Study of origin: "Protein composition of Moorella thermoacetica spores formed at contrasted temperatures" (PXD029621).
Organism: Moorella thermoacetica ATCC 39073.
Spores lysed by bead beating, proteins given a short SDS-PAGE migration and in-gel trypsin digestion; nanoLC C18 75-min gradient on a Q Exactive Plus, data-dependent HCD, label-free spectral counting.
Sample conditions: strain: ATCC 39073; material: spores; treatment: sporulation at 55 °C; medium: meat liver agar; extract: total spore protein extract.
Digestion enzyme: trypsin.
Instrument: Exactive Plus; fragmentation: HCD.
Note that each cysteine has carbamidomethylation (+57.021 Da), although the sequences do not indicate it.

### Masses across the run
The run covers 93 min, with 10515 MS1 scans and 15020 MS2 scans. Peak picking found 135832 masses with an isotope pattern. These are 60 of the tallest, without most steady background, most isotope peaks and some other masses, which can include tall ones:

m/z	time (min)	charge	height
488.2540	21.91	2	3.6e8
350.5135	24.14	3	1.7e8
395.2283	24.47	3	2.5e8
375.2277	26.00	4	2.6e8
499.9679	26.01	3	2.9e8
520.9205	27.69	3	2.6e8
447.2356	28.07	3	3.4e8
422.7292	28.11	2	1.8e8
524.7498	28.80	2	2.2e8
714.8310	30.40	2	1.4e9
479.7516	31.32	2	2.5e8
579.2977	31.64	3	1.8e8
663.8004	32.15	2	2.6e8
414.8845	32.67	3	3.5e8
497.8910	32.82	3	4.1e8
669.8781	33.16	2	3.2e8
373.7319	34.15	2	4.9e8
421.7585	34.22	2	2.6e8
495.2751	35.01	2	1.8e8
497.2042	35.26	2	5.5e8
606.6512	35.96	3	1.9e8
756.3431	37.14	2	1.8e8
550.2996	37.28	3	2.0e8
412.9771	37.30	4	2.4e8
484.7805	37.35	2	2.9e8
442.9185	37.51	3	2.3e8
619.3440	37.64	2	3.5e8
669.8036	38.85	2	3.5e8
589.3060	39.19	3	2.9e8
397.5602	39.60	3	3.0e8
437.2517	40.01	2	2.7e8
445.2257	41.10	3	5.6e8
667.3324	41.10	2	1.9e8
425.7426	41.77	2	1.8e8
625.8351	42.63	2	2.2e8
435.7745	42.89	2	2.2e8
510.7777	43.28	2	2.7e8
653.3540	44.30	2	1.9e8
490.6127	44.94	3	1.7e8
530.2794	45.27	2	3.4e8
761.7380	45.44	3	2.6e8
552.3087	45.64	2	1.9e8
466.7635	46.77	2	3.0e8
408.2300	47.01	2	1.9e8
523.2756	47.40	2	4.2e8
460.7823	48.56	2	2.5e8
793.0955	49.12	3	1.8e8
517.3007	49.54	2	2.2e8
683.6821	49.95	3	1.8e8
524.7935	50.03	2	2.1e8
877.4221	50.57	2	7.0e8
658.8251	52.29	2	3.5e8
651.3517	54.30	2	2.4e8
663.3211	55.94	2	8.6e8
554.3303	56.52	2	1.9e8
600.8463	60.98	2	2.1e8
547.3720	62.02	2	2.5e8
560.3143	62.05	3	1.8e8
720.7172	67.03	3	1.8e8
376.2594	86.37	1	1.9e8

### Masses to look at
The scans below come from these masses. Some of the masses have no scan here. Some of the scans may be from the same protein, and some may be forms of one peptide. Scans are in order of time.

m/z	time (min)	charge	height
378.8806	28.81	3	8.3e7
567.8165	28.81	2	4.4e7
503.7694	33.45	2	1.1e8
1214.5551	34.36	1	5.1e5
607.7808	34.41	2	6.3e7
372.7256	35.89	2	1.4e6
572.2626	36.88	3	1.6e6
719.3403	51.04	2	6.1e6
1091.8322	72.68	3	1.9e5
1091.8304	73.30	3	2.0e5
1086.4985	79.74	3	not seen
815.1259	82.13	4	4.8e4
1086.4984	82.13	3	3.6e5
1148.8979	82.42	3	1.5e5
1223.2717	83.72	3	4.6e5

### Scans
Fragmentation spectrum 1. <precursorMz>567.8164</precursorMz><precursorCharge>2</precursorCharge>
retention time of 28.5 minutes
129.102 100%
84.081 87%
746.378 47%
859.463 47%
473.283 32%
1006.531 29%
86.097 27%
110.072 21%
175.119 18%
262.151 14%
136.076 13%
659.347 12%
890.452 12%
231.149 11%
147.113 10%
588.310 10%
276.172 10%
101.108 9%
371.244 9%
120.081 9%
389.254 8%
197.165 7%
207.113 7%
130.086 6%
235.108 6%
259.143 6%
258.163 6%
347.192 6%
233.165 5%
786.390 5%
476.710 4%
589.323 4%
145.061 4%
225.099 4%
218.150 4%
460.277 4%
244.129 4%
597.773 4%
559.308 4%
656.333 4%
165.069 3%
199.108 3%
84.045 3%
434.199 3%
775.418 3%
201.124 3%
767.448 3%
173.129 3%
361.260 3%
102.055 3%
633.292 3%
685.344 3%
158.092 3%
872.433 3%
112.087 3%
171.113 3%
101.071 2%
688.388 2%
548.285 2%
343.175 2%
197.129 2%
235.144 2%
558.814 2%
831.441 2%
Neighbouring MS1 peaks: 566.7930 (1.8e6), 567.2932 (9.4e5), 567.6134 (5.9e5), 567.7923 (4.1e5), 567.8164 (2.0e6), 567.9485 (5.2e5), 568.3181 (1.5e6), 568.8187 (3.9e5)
Matches:
1. KFISADGGIAR (0.50)
2. KFISADGGLAR (0.50)
The sequence fits with Ile and with Leu.
From: Carbon monoxide dehydrogenase/acetyl-CoA synthase subunit alpha (P27988)
Explained peaks for the first candidate: 175.119 = y(1); 473.283 = y(5); 588.310 = y(6); 659.347 = y(7); 746.378 = y(8); 859.463 = y(9); 1006.531 = y(10); 276.172 = b(2); 389.254 = b(3); 158.092 = y(1)-NH3; 258.163 = b(2)-H2O; 259.143 = b(2)-NH3; 371.244 = b(3)-H2O; 101.108 = a(1); 361.260 = a(3); 558.814 = prec-H2O(2+); 559.308 = prec-NH3(2+); 171.113 = int(GI); 173.129 = int(IS-CO); 201.124 = int(IS); 84.081 = imm K-NH3; 86.097 = imm L/I; 112.087 = imm R-NH3; 120.081 = imm F
Looks chimeric with: SGVNSVEIAEK, charge 2, m/z 566.79; its peaks: 145.061 = b(2); 147.113 = y(1); 244.129 = b(3); 347.192 = y(3); 460.277 = y(4); 589.323 = y(5); 688.388 = y(6); 775.418 = y(7)

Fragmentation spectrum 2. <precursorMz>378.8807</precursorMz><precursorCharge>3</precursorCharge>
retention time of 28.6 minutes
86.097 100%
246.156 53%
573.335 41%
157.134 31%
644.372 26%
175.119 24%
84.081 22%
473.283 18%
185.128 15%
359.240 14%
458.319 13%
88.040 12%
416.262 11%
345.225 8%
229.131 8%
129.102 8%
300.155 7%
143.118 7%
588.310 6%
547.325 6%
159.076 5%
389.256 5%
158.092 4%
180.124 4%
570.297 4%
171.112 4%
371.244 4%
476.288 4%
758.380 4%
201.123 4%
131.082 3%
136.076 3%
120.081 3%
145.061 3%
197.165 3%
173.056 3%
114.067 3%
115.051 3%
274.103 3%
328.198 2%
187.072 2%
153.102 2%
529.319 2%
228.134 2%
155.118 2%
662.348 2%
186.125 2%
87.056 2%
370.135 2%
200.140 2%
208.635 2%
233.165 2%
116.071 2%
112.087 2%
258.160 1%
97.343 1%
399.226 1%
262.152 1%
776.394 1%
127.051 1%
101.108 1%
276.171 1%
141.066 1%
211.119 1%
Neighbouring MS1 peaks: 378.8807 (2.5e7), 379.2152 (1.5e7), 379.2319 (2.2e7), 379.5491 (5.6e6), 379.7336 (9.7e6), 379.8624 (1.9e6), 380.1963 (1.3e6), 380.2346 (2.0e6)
Matches:
1. KFISADGGIAR (0.50)
2. KFISADGGLAR (0.50)
The sequence fits with Ile and with Leu.
From: Carbon monoxide dehydrogenase/acetyl-CoA synthase subunit alpha (P27988)
Explained peaks for the first candidate: 175.119 = y(1); 246.156 = y(2); 359.240 = y(3); 180.124 = y(3)(2+); 416.262 = y(4); 208.635 = y(4)(2+); 473.283 = y(5); 588.310 = y(6); 276.171 = b(2); 389.256 = b(3); 476.288 = b(4); 547.325 = b(5); 662.348 = b(6); 776.394 = b(8); 158.092 = y(1)-NH3; 229.131 = y(2)-NH3; 570.297 = y(6)-H2O; 258.160 = b(2)-H2O; 371.244 = b(3)-H2O; 186.125 = b(3)-H2O(2+); 529.319 = b(5)-H2O; 758.380 = b(8)-H2O; 101.108 = a(1); 87.056 = int(GG-CO); 115.051 = int(GG); 131.082 = int(SA-CO); 141.066 = int(SA-H2O); 143.118 = int(GI-CO); 145.061 = int(DG-CO); 159.076 = int(SA); 171.112 = int(GI); 173.056 = int(DG); 187.072 = int(AD); 201.123 = int(IS); 228.134 = int(GGI); 274.103 = int(SAD); 84.081 = imm K-NH3; 86.097 = imm L/I; 88.040 = imm D; 112.087 = imm R-NH3; 120.081 = imm F
Looks chimeric with: LADIVAR, charge 2, m/z 379.23; its peaks: 185.128 = b(2); 300.155 = b(3); 345.225 = y(3); 573.335 = y(5); 644.372 = y(6)

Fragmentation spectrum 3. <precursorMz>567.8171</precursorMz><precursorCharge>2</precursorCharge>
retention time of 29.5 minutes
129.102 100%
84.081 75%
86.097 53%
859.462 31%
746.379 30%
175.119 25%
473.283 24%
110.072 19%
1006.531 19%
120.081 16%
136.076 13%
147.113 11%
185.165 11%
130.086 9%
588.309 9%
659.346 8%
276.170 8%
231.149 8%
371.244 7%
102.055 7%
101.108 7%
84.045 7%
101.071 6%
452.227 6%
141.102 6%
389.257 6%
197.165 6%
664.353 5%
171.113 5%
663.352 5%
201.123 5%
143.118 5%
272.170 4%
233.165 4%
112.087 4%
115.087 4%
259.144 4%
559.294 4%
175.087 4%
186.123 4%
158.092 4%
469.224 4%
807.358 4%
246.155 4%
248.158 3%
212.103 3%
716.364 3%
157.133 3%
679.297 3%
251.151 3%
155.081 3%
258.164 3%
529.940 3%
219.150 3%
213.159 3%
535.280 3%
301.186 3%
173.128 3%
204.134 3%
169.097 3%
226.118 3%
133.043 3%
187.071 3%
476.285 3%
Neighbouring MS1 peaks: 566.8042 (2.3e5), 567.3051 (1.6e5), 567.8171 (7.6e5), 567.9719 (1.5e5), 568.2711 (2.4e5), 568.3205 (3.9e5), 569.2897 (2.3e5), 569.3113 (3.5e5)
Matches:
1. KFISADGGIAR (0.50)
2. KFISADGGLAR (0.50)
The sequence fits with Ile and with Leu.
From: Carbon monoxide dehydrogenase/acetyl-CoA synthase subunit alpha (P27988)
Explained peaks for the first candidate: 175.119 = y(1); 246.155 = y(2); 473.283 = y(5); 588.309 = y(6); 659.346 = y(7); 746.379 = y(8); 859.462 = y(9); 1006.531 = y(10); 276.170 = b(2); 389.257 = b(3); 476.285 = b(4); 158.092 = y(1)-NH3; 259.144 = b(2)-NH3; 371.244 = b(3)-H2O; 101.108 = a(1); 143.118 = int(GI-CO); 171.113 = int(GI); 173.128 = int(IS-CO); 187.071 = int(AD); 201.123 = int(IS); 84.081 = imm K-NH3; 86.097 = imm L/I; 112.087 = imm R-NH3; 120.081 = imm F

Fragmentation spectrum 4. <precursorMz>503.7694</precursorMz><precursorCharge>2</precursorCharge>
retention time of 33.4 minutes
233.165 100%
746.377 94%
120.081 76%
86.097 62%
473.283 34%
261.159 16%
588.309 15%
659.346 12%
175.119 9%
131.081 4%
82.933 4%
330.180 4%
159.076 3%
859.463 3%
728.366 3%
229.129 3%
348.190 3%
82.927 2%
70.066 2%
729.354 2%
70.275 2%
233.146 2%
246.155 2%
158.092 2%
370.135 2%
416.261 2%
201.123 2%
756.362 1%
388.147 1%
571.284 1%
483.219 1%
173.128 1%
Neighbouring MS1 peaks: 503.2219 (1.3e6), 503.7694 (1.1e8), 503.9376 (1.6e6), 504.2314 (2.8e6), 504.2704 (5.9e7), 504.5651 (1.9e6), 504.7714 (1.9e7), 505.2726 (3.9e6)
Matches:
1. FISADGGIAR (0.50)
2. FISADGGLAR (0.50)
The sequence fits with Ile and with Leu.
From: Carbon monoxide dehydrogenase/acetyl-CoA synthase subunit alpha (P27988)
Explained peaks for the first candidate: 175.119 = y(1); 246.155 = y(2); 416.261 = y(4); 473.283 = y(5); 588.309 = y(6); 659.346 = y(7); 330.180 = y(7)(2+); 746.377 = y(8); 859.463 = y(9); 261.159 = b(2); 348.190 = b(3); 158.092 = y(1)-NH3; 229.129 = y(2)-NH3; 571.284 = y(6)-NH3; 728.366 = y(8)-H2O; 729.354 = y(8)-NH3; 233.165 = a(2); 131.081 = int(SA-CO); 159.076 = int(SA); 173.128 = int(IS-CO); 201.123 = int(IS); 86.097 = imm L/I; 120.081 = imm F

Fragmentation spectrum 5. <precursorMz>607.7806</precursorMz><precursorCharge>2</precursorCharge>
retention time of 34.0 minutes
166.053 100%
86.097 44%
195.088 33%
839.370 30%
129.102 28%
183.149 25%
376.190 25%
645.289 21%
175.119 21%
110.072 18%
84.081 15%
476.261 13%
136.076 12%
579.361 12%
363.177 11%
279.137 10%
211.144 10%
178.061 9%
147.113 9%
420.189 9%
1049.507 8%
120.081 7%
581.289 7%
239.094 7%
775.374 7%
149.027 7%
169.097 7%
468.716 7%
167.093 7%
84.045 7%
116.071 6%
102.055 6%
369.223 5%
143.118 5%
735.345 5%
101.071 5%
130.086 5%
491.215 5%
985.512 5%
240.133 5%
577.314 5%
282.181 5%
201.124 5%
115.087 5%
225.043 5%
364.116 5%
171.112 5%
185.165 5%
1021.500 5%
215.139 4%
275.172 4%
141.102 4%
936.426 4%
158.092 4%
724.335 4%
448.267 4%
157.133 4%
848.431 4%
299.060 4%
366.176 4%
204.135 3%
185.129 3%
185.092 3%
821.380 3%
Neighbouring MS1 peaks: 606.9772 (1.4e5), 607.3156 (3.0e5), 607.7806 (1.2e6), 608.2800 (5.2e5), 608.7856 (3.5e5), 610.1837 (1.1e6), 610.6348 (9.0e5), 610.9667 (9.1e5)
Matches:
1. GHPALTM(ox)DPIM(ox) (0.99)
From: Carbon monoxide dehydrogenase/acetyl-CoA synthase subunit alpha (P27988)
Explained peaks: 166.053 = y(1); 279.137 = y(2); 376.190 = y(3); 491.215 = y(4); 195.088 = b(2); 363.177 = b(4); 476.261 = b(5); 577.314 = b(6); 839.370 = b(8); 420.189 = b(8)(2+); 936.426 = b(9); 468.716 = b(9)(2+); 1049.507 = b(10); 102.055 = y(1)-CH4SO; 215.139 = y(2)-CH4SO; 775.374 = b(8)-CH4SO; 985.512 = b(10)-CH4SO; 167.093 = a(2); 448.267 = a(5); 141.102 = int(PA-CO); 157.133 = int(AL-CO); 169.097 = int(PA); 183.149 = int(PI-CO); 185.129 = int(AL); 211.144 = int(PI); 282.181 = int(PAL); 364.116 = int(TM(ox)D); 645.289 = int(PALTM(ox)D); 86.097 = imm L/I; 110.072 = imm H

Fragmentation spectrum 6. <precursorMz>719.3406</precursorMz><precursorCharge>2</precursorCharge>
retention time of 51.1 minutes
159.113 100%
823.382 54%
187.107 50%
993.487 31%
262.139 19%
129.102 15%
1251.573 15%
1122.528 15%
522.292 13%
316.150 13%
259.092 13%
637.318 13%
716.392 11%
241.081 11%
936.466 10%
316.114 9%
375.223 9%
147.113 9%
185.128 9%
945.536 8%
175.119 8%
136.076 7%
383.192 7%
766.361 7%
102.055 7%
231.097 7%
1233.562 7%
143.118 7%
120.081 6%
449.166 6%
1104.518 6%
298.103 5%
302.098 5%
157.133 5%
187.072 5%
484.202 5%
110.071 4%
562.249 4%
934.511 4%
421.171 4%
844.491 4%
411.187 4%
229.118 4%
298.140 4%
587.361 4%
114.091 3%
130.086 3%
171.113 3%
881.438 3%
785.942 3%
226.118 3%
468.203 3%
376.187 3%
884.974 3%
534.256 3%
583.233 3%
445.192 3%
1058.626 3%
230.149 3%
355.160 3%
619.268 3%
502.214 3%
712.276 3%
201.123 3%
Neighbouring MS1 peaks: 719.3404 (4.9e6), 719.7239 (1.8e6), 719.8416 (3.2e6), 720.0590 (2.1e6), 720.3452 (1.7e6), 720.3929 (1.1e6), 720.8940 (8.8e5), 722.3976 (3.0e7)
Matches:
1. SVEEGLGEDFIDK (0.99)
From: Carbon monoxide dehydrogenase/acetyl-CoA synthase subunit alpha (P27988)
Explained peaks: 147.113 = y(1); 262.139 = y(2); 375.223 = y(3); 522.292 = y(4); 637.318 = y(5); 766.361 = y(6); 823.382 = y(7); 936.466 = y(8); 993.487 = y(9); 1122.528 = y(10); 1251.573 = y(11); 187.107 = b(2); 316.150 = b(3); 445.192 = b(4); 502.214 = b(5); 129.102 = y(1)-H2O; 130.086 = y(1)-NH3; 1104.518 = y(10)-H2O; 1233.562 = y(11)-H2O; 298.140 = b(3)-H2O; 484.202 = b(5)-H2O; 159.113 = a(2); 143.118 = int(GL-CO); 171.113 = int(GL); 187.072 = int(EG); 201.123 = int(VE-CO); 229.118 = int(VE); 231.097 = int(EE-CO); 241.081 = int(EE-H2O); 259.092 = int(EE); 298.103 = int(EEG-H2O); 302.098 = int(GED); 316.114 = int(EEG); 376.187 = int(DFI); 449.166 = int(GEDF); 102.055 = imm E; 120.081 = imm F

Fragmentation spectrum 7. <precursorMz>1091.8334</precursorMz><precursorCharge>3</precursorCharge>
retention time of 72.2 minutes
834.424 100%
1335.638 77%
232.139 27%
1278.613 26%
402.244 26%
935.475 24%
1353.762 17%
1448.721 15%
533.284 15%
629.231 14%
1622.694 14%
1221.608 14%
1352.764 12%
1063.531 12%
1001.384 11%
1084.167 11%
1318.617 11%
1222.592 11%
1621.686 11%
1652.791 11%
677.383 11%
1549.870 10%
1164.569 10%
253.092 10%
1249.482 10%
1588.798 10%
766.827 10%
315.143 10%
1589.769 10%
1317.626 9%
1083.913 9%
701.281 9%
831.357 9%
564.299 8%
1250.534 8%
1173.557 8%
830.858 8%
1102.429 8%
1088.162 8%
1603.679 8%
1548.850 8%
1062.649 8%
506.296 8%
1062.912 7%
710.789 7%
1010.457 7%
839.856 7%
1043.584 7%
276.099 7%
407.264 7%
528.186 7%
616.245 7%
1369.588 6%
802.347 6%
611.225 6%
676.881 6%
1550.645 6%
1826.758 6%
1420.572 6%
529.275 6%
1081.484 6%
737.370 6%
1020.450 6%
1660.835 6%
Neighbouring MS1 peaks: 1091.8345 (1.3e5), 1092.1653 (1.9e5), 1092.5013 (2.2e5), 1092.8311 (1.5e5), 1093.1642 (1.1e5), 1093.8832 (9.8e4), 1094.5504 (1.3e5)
Matches:
1. DHAGM(ox)TPSGMTFSTLAGM(ox)IGGGTQTPGFMGIGR (0.99)
From: Carbon monoxide dehydrogenase/acetyl-CoA synthase subunit alpha (P27988)
Explained peaks: 232.139 = y(2); 402.244 = y(4); 533.284 = y(5); 737.370 = y(7); 834.424 = y(8); 935.475 = y(9); 1063.531 = y(10); 1164.569 = y(11); 1221.608 = y(12); 1278.613 = y(13); 1335.638 = y(14); 1448.721 = y(15); 1652.791 = y(17); 253.092 = b(2); 528.186 = b(5); 629.231 = b(6); 1001.384 = b(10); 1102.429 = b(11); 1249.482 = b(12); 1550.645 = b(15); 1621.686 = b(16); 839.856 = b(17)(2+); 1317.626 = y(14)-H2O; 1318.617 = y(14)-NH3; 1222.592 = y(25)-NH3(2+); 611.225 = b(6)-H2O; 616.245 = b(12)-H2O(2+); 766.827 = b(15)-H2O(2+); 1603.679 = b(16)-H2O; 802.347 = b(16)-H2O(2+); 830.858 = b(17)-H2O(2+); 276.099 = int(AGM(ox)); 831.357 = b(17)-H2O(2+)+i; 1622.694 = b(16)+i

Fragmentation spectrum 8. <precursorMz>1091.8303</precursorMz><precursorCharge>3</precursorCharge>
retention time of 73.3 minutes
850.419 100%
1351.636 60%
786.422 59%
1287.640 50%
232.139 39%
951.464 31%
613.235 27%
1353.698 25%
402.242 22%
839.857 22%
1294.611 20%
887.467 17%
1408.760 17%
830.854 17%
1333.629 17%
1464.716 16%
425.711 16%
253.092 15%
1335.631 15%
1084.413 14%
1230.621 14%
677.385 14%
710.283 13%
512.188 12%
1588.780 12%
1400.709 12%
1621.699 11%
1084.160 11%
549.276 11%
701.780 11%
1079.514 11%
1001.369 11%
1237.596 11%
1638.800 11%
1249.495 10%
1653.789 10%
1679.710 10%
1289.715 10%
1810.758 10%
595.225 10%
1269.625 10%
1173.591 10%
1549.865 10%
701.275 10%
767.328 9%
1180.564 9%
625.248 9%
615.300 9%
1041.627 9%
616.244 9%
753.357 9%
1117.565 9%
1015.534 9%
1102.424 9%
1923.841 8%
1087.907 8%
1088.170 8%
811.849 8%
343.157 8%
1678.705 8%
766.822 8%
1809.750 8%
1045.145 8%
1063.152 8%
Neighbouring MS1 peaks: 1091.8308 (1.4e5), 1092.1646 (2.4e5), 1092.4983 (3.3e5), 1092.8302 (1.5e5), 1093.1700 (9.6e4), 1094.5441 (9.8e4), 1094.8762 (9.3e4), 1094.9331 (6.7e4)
The same precursor as scan 7. A modification may sit on another residue here, which would move the fragments between the two sites. Recurring here: scan 7's b(2), b(10), b(11), b(12), b(16), b(17)(2+), y(2) and y(4).
Matches:
1. DHAGMTPSGM(ox)TFSTLAGMIGGGTQTPGFM(ox)GIGR (0.99)
From: Carbon monoxide dehydrogenase/acetyl-CoA synthase subunit alpha (P27988)
Explained peaks: 232.139 = y(2); 402.242 = y(4); 549.276 = y(5); 753.357 = y(7); 850.419 = y(8); 425.711 = y(8)(2+); 951.464 = y(9); 1079.514 = y(10); 1180.564 = y(11); 1237.596 = y(12); 1294.611 = y(13); 1351.636 = y(14); 1464.716 = y(15); 253.092 = b(2); 512.188 = b(5); 613.235 = b(6); 710.283 = b(7); 1001.369 = b(10); 1102.424 = b(11); 1249.495 = b(12); 625.248 = b(12)(2+); 1621.699 = b(16); 1678.705 = b(17); 839.857 = b(17)(2+); 1809.750 = b(18); 786.422 = y(8)-CH4SO; 887.467 = y(9)-CH4SO; 1173.591 = y(12)-CH4SO; 1287.640 = y(14)-CH4SO; 1333.629 = y(14)-H2O; 1400.709 = y(15)-CH4SO; 1588.780 = y(17)-CH4SO; 595.225 = b(6)-H2O; 1084.413 = b(11)-H2O; 616.244 = b(12)-H2O(2+); 766.822 = b(15)-H2O(2+); 830.854 = b(17)-H2O(2+); 343.157 = int(TPSG); 767.328 = b(15)-H2O(2+)+i; 1679.710 = b(17)+i; 1810.758 = b(18)+i

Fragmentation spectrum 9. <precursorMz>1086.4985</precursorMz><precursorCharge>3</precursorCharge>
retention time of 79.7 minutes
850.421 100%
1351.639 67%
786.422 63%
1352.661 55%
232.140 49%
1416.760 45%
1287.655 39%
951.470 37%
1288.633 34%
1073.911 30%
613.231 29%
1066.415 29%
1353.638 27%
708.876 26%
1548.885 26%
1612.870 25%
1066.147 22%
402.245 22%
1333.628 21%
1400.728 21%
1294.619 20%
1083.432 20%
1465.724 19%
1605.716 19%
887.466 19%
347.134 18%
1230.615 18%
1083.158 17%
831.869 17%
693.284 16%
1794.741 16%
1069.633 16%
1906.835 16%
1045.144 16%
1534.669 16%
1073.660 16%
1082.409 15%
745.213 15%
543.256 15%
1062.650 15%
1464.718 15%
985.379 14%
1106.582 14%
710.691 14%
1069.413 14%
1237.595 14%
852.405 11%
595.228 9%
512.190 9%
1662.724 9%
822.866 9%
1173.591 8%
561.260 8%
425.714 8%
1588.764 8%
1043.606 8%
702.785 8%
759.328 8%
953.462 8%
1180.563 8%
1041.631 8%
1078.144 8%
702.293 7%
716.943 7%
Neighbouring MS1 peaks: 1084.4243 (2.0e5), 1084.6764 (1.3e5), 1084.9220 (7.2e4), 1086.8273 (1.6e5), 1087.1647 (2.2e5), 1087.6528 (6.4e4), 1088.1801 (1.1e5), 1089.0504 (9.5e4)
Against scan 8, the neutral mass is about 16.00 Da lighter. Recurring here: that scan's y(8), y(8)(2+), y(9), y(11), y(12), y(13), y(14) and y(15). Shifted by that mass, divided by the ion's charge: scan 8's b(10) to 985.379, b(16) to 1605.716, b(17) to 1662.724, b(17)(2+) to 831.869.
Matches:
1. DHAGMTPSGMTFSTLAGMIGGGTQTPGFM(ox)GIGR (0.90)
From: Carbon monoxide dehydrogenase/acetyl-CoA synthase subunit alpha (P27988)
Explained peaks: 232.140 = y(2); 402.245 = y(4); 850.421 = y(8); 425.714 = y(8)(2+); 951.470 = y(9); 1180.563 = y(11); 1237.595 = y(12); 1294.619 = y(13); 1351.639 = y(14); 1464.718 = y(15); 512.190 = b(5); 613.231 = b(6); 985.379 = b(10); 1534.669 = b(15); 1605.716 = b(16); 1662.724 = b(17); 831.869 = b(17)(2+); 1906.835 = b(19); 786.422 = y(8)-CH4SO; 887.466 = y(9)-CH4SO; 1173.591 = y(12)-CH4SO; 1230.615 = y(13)-CH4SO; 1333.628 = y(14)-H2O; 1400.728 = y(15)-CH4SO; 595.228 = b(6)-H2O; 702.293 = b(14)-H2O(2+); 822.866 = b(17)-H2O(2+); 1465.724 = y(15)+i

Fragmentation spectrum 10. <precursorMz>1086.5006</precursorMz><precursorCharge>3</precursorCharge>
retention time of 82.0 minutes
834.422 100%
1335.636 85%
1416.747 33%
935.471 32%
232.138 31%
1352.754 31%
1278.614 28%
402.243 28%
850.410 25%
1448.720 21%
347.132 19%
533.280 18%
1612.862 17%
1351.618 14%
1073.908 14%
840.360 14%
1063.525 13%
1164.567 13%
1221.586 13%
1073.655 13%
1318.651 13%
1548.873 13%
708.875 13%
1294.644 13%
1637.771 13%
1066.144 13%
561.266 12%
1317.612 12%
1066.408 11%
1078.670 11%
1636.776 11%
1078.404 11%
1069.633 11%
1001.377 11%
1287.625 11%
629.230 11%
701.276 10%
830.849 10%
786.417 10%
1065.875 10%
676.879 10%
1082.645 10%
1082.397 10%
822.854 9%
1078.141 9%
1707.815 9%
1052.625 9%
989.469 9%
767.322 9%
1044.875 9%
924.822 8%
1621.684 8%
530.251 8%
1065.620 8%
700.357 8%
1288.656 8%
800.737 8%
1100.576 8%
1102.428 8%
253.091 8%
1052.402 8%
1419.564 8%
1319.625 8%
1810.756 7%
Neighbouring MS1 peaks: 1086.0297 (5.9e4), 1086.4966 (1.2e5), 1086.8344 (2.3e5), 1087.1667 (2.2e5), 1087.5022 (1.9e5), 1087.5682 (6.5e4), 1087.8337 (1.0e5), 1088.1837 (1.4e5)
Compared with scan 8, this peptide measures about 15.99 Da lighter. Shared peaks include that scan's b(2), b(10), b(11), b(16), y(2) and y(4). Moved by the same mass: scan 8's y(5) to 533.280, y(8) to 834.422, y(9) to 935.471, y(10) to 1063.525, y(11) to 1164.567.
Matches:
1. DHAGM(ox)TPSGMTFSTLAGMIGGGTQTPGFMGIGR (0.95)
From: Carbon monoxide dehydrogenase/acetyl-CoA synthase subunit alpha (P27988)
Explained peaks: 232.138 = y(2); 402.243 = y(4); 533.280 = y(5); 834.422 = y(8); 935.471 = y(9); 1063.525 = y(10); 1164.567 = y(11); 1221.586 = y(12); 1278.614 = y(13); 1335.636 = y(14); 1448.720 = y(15); 1636.776 = y(17); 1707.815 = y(18); 253.091 = b(2); 629.230 = b(6); 1001.377 = b(10); 1102.428 = b(11); 1621.684 = b(16); 1419.564 = b(14)-H2O; 830.849 = b(17)-H2O(2+); 1637.771 = y(17)+i

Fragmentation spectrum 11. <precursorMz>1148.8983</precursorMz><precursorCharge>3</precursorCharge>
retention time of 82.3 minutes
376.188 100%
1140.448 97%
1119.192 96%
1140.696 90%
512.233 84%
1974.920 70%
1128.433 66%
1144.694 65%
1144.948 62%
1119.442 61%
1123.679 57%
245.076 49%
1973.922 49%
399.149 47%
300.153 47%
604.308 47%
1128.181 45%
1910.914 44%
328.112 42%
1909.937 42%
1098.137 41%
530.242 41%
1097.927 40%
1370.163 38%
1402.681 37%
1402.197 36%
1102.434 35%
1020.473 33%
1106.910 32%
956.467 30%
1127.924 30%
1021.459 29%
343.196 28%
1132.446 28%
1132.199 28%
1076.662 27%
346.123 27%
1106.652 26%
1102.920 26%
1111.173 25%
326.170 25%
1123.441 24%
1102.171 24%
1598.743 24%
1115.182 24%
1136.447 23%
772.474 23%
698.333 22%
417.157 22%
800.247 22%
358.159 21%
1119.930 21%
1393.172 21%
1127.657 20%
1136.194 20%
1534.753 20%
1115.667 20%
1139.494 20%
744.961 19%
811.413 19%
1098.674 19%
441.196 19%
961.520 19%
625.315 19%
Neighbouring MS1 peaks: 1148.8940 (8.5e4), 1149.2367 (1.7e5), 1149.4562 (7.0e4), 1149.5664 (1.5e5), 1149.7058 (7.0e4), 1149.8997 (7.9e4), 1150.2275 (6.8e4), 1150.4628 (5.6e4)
Matches:
1. IADETIGTTVDEILPYLEEKGHPALTM(ox)DPIM(ox) (0.60)
From: Carbon monoxide dehydrogenase/acetyl-CoA synthase subunit alpha (P27988), if the peptide is right
Explained peaks: 376.188 = y(3); 1020.473 = y(9); 1973.922 = y(17); 300.153 = b(3); 530.242 = b(5); 956.467 = y(9)-CH4SO; 1393.172 = y(25)-NH3(2+); 512.233 = b(5)-H2O; 625.315 = b(6)-H2O; 1974.920 = y(17)+i

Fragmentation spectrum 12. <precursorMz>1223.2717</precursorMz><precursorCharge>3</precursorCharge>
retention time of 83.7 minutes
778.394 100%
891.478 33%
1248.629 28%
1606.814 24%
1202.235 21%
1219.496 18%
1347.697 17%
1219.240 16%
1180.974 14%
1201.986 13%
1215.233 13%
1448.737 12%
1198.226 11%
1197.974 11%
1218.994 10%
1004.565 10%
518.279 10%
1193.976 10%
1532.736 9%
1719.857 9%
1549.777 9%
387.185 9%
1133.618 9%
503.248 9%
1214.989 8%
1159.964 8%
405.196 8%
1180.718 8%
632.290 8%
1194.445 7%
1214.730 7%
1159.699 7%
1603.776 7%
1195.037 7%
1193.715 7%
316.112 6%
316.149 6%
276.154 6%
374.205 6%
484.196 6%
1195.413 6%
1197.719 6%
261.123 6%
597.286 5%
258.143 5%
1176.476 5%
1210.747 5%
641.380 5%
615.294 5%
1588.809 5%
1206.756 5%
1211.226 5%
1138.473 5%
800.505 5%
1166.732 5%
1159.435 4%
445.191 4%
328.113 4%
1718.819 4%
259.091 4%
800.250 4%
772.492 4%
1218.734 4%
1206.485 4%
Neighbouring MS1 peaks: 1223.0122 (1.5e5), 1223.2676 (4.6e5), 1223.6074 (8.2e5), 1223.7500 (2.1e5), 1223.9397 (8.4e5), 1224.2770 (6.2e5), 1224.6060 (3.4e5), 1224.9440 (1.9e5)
Matches:
1. SVEEGLGEDFIDKIADETIGTTVDEILPYLEEK (0.99)
From: Carbon monoxide dehydrogenase/acetyl-CoA synthase subunit alpha (P27988)
Explained peaks: 276.154 = y(2); 405.196 = y(3); 518.279 = y(4); 778.394 = y(6); 891.478 = y(7); 1004.565 = y(8); 1248.629 = y(10); 1347.697 = y(11); 1448.737 = y(12); 1606.814 = y(14); 316.149 = b(3); 445.191 = b(4); 615.294 = b(6); 1532.736 = b(14); 1603.776 = b(15); 258.143 = y(2)-H2O; 387.185 = y(3)-H2O; 1588.809 = y(14)-H2O; 484.196 = b(5)-H2O; 597.286 = b(6)-H2O; 259.091 = int(EE); 261.123 = int(PY); 316.112 = int(EEG); 374.205 = int(LPY); 503.248 = int(PYLE); 632.290 = int(PYLEE)

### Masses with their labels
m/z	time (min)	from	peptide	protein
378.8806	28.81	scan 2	KFISADGGIAR (I or L uncertain)	Carbon monoxide dehydrogenase/acetyl-CoA synthase subunit alpha (P27988)
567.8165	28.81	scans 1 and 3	KFISADGGIAR (I or L uncertain)	Carbon monoxide dehydrogenase/acetyl-CoA synthase subunit alpha (P27988)
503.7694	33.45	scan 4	FISADGGIAR (I or L uncertain)	Carbon monoxide dehydrogenase/acetyl-CoA synthase subunit alpha (P27988)
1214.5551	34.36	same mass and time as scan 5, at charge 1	GHPALTM(ox)DPIM(ox)	Carbon monoxide dehydrogenase/acetyl-CoA synthase subunit alpha (P27988)
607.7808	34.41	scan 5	GHPALTM(ox)DPIM(ox)	Carbon monoxide dehydrogenase/acetyl-CoA synthase subunit alpha (P27988)
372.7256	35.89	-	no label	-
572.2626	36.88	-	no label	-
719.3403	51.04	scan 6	SVEEGLGEDFIDK	Carbon monoxide dehydrogenase/acetyl-CoA synthase subunit alpha (P27988)
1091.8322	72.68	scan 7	DHAGM(ox)TPSGMTFSTLAGM(ox)IGGGTQTPGFMGIGR	Carbon monoxide dehydrogenase/acetyl-CoA synthase subunit alpha (P27988)
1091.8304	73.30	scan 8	DHAGMTPSGM(ox)TFSTLAGMIGGGTQTPGFM(ox)GIGR	Carbon monoxide dehydrogenase/acetyl-CoA synthase subunit alpha (P27988)
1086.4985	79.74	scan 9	DHAGMTPSGMTFSTLAGMIGGGTQTPGFM(ox)GIGR	Carbon monoxide dehydrogenase/acetyl-CoA synthase subunit alpha (P27988)
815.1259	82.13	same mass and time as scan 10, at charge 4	DHAGM(ox)TPSGMTFSTLAGMIGGGTQTPGFMGIGR	Carbon monoxide dehydrogenase/acetyl-CoA synthase subunit alpha (P27988)
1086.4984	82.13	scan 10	DHAGM(ox)TPSGMTFSTLAGMIGGGTQTPGFMGIGR	Carbon monoxide dehydrogenase/acetyl-CoA synthase subunit alpha (P27988)
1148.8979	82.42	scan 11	IADETIGTTVDEILPYLEEKGHPALTM(ox)DPIM(ox) (uncertain)	Carbon monoxide dehydrogenase/acetyl-CoA synthase subunit alpha (P27988), if the peptide is right
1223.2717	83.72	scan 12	SVEEGLGEDFIDKIADETIGTTVDEILPYLEEK	Carbon monoxide dehydrogenase/acetyl-CoA synthase subunit alpha (P27988)

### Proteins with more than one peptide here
- Scans 1, 2, 3, 4, 5, 6, 7, 8, 9, 10 and 12: 6 peptides of Carbon monoxide dehydrogenase/acetyl-CoA synthase subunit alpha (P27988). These scans cover residues 617-649, 656-666 and 686-729 of its 729 residues. Scan 11 may belong here too.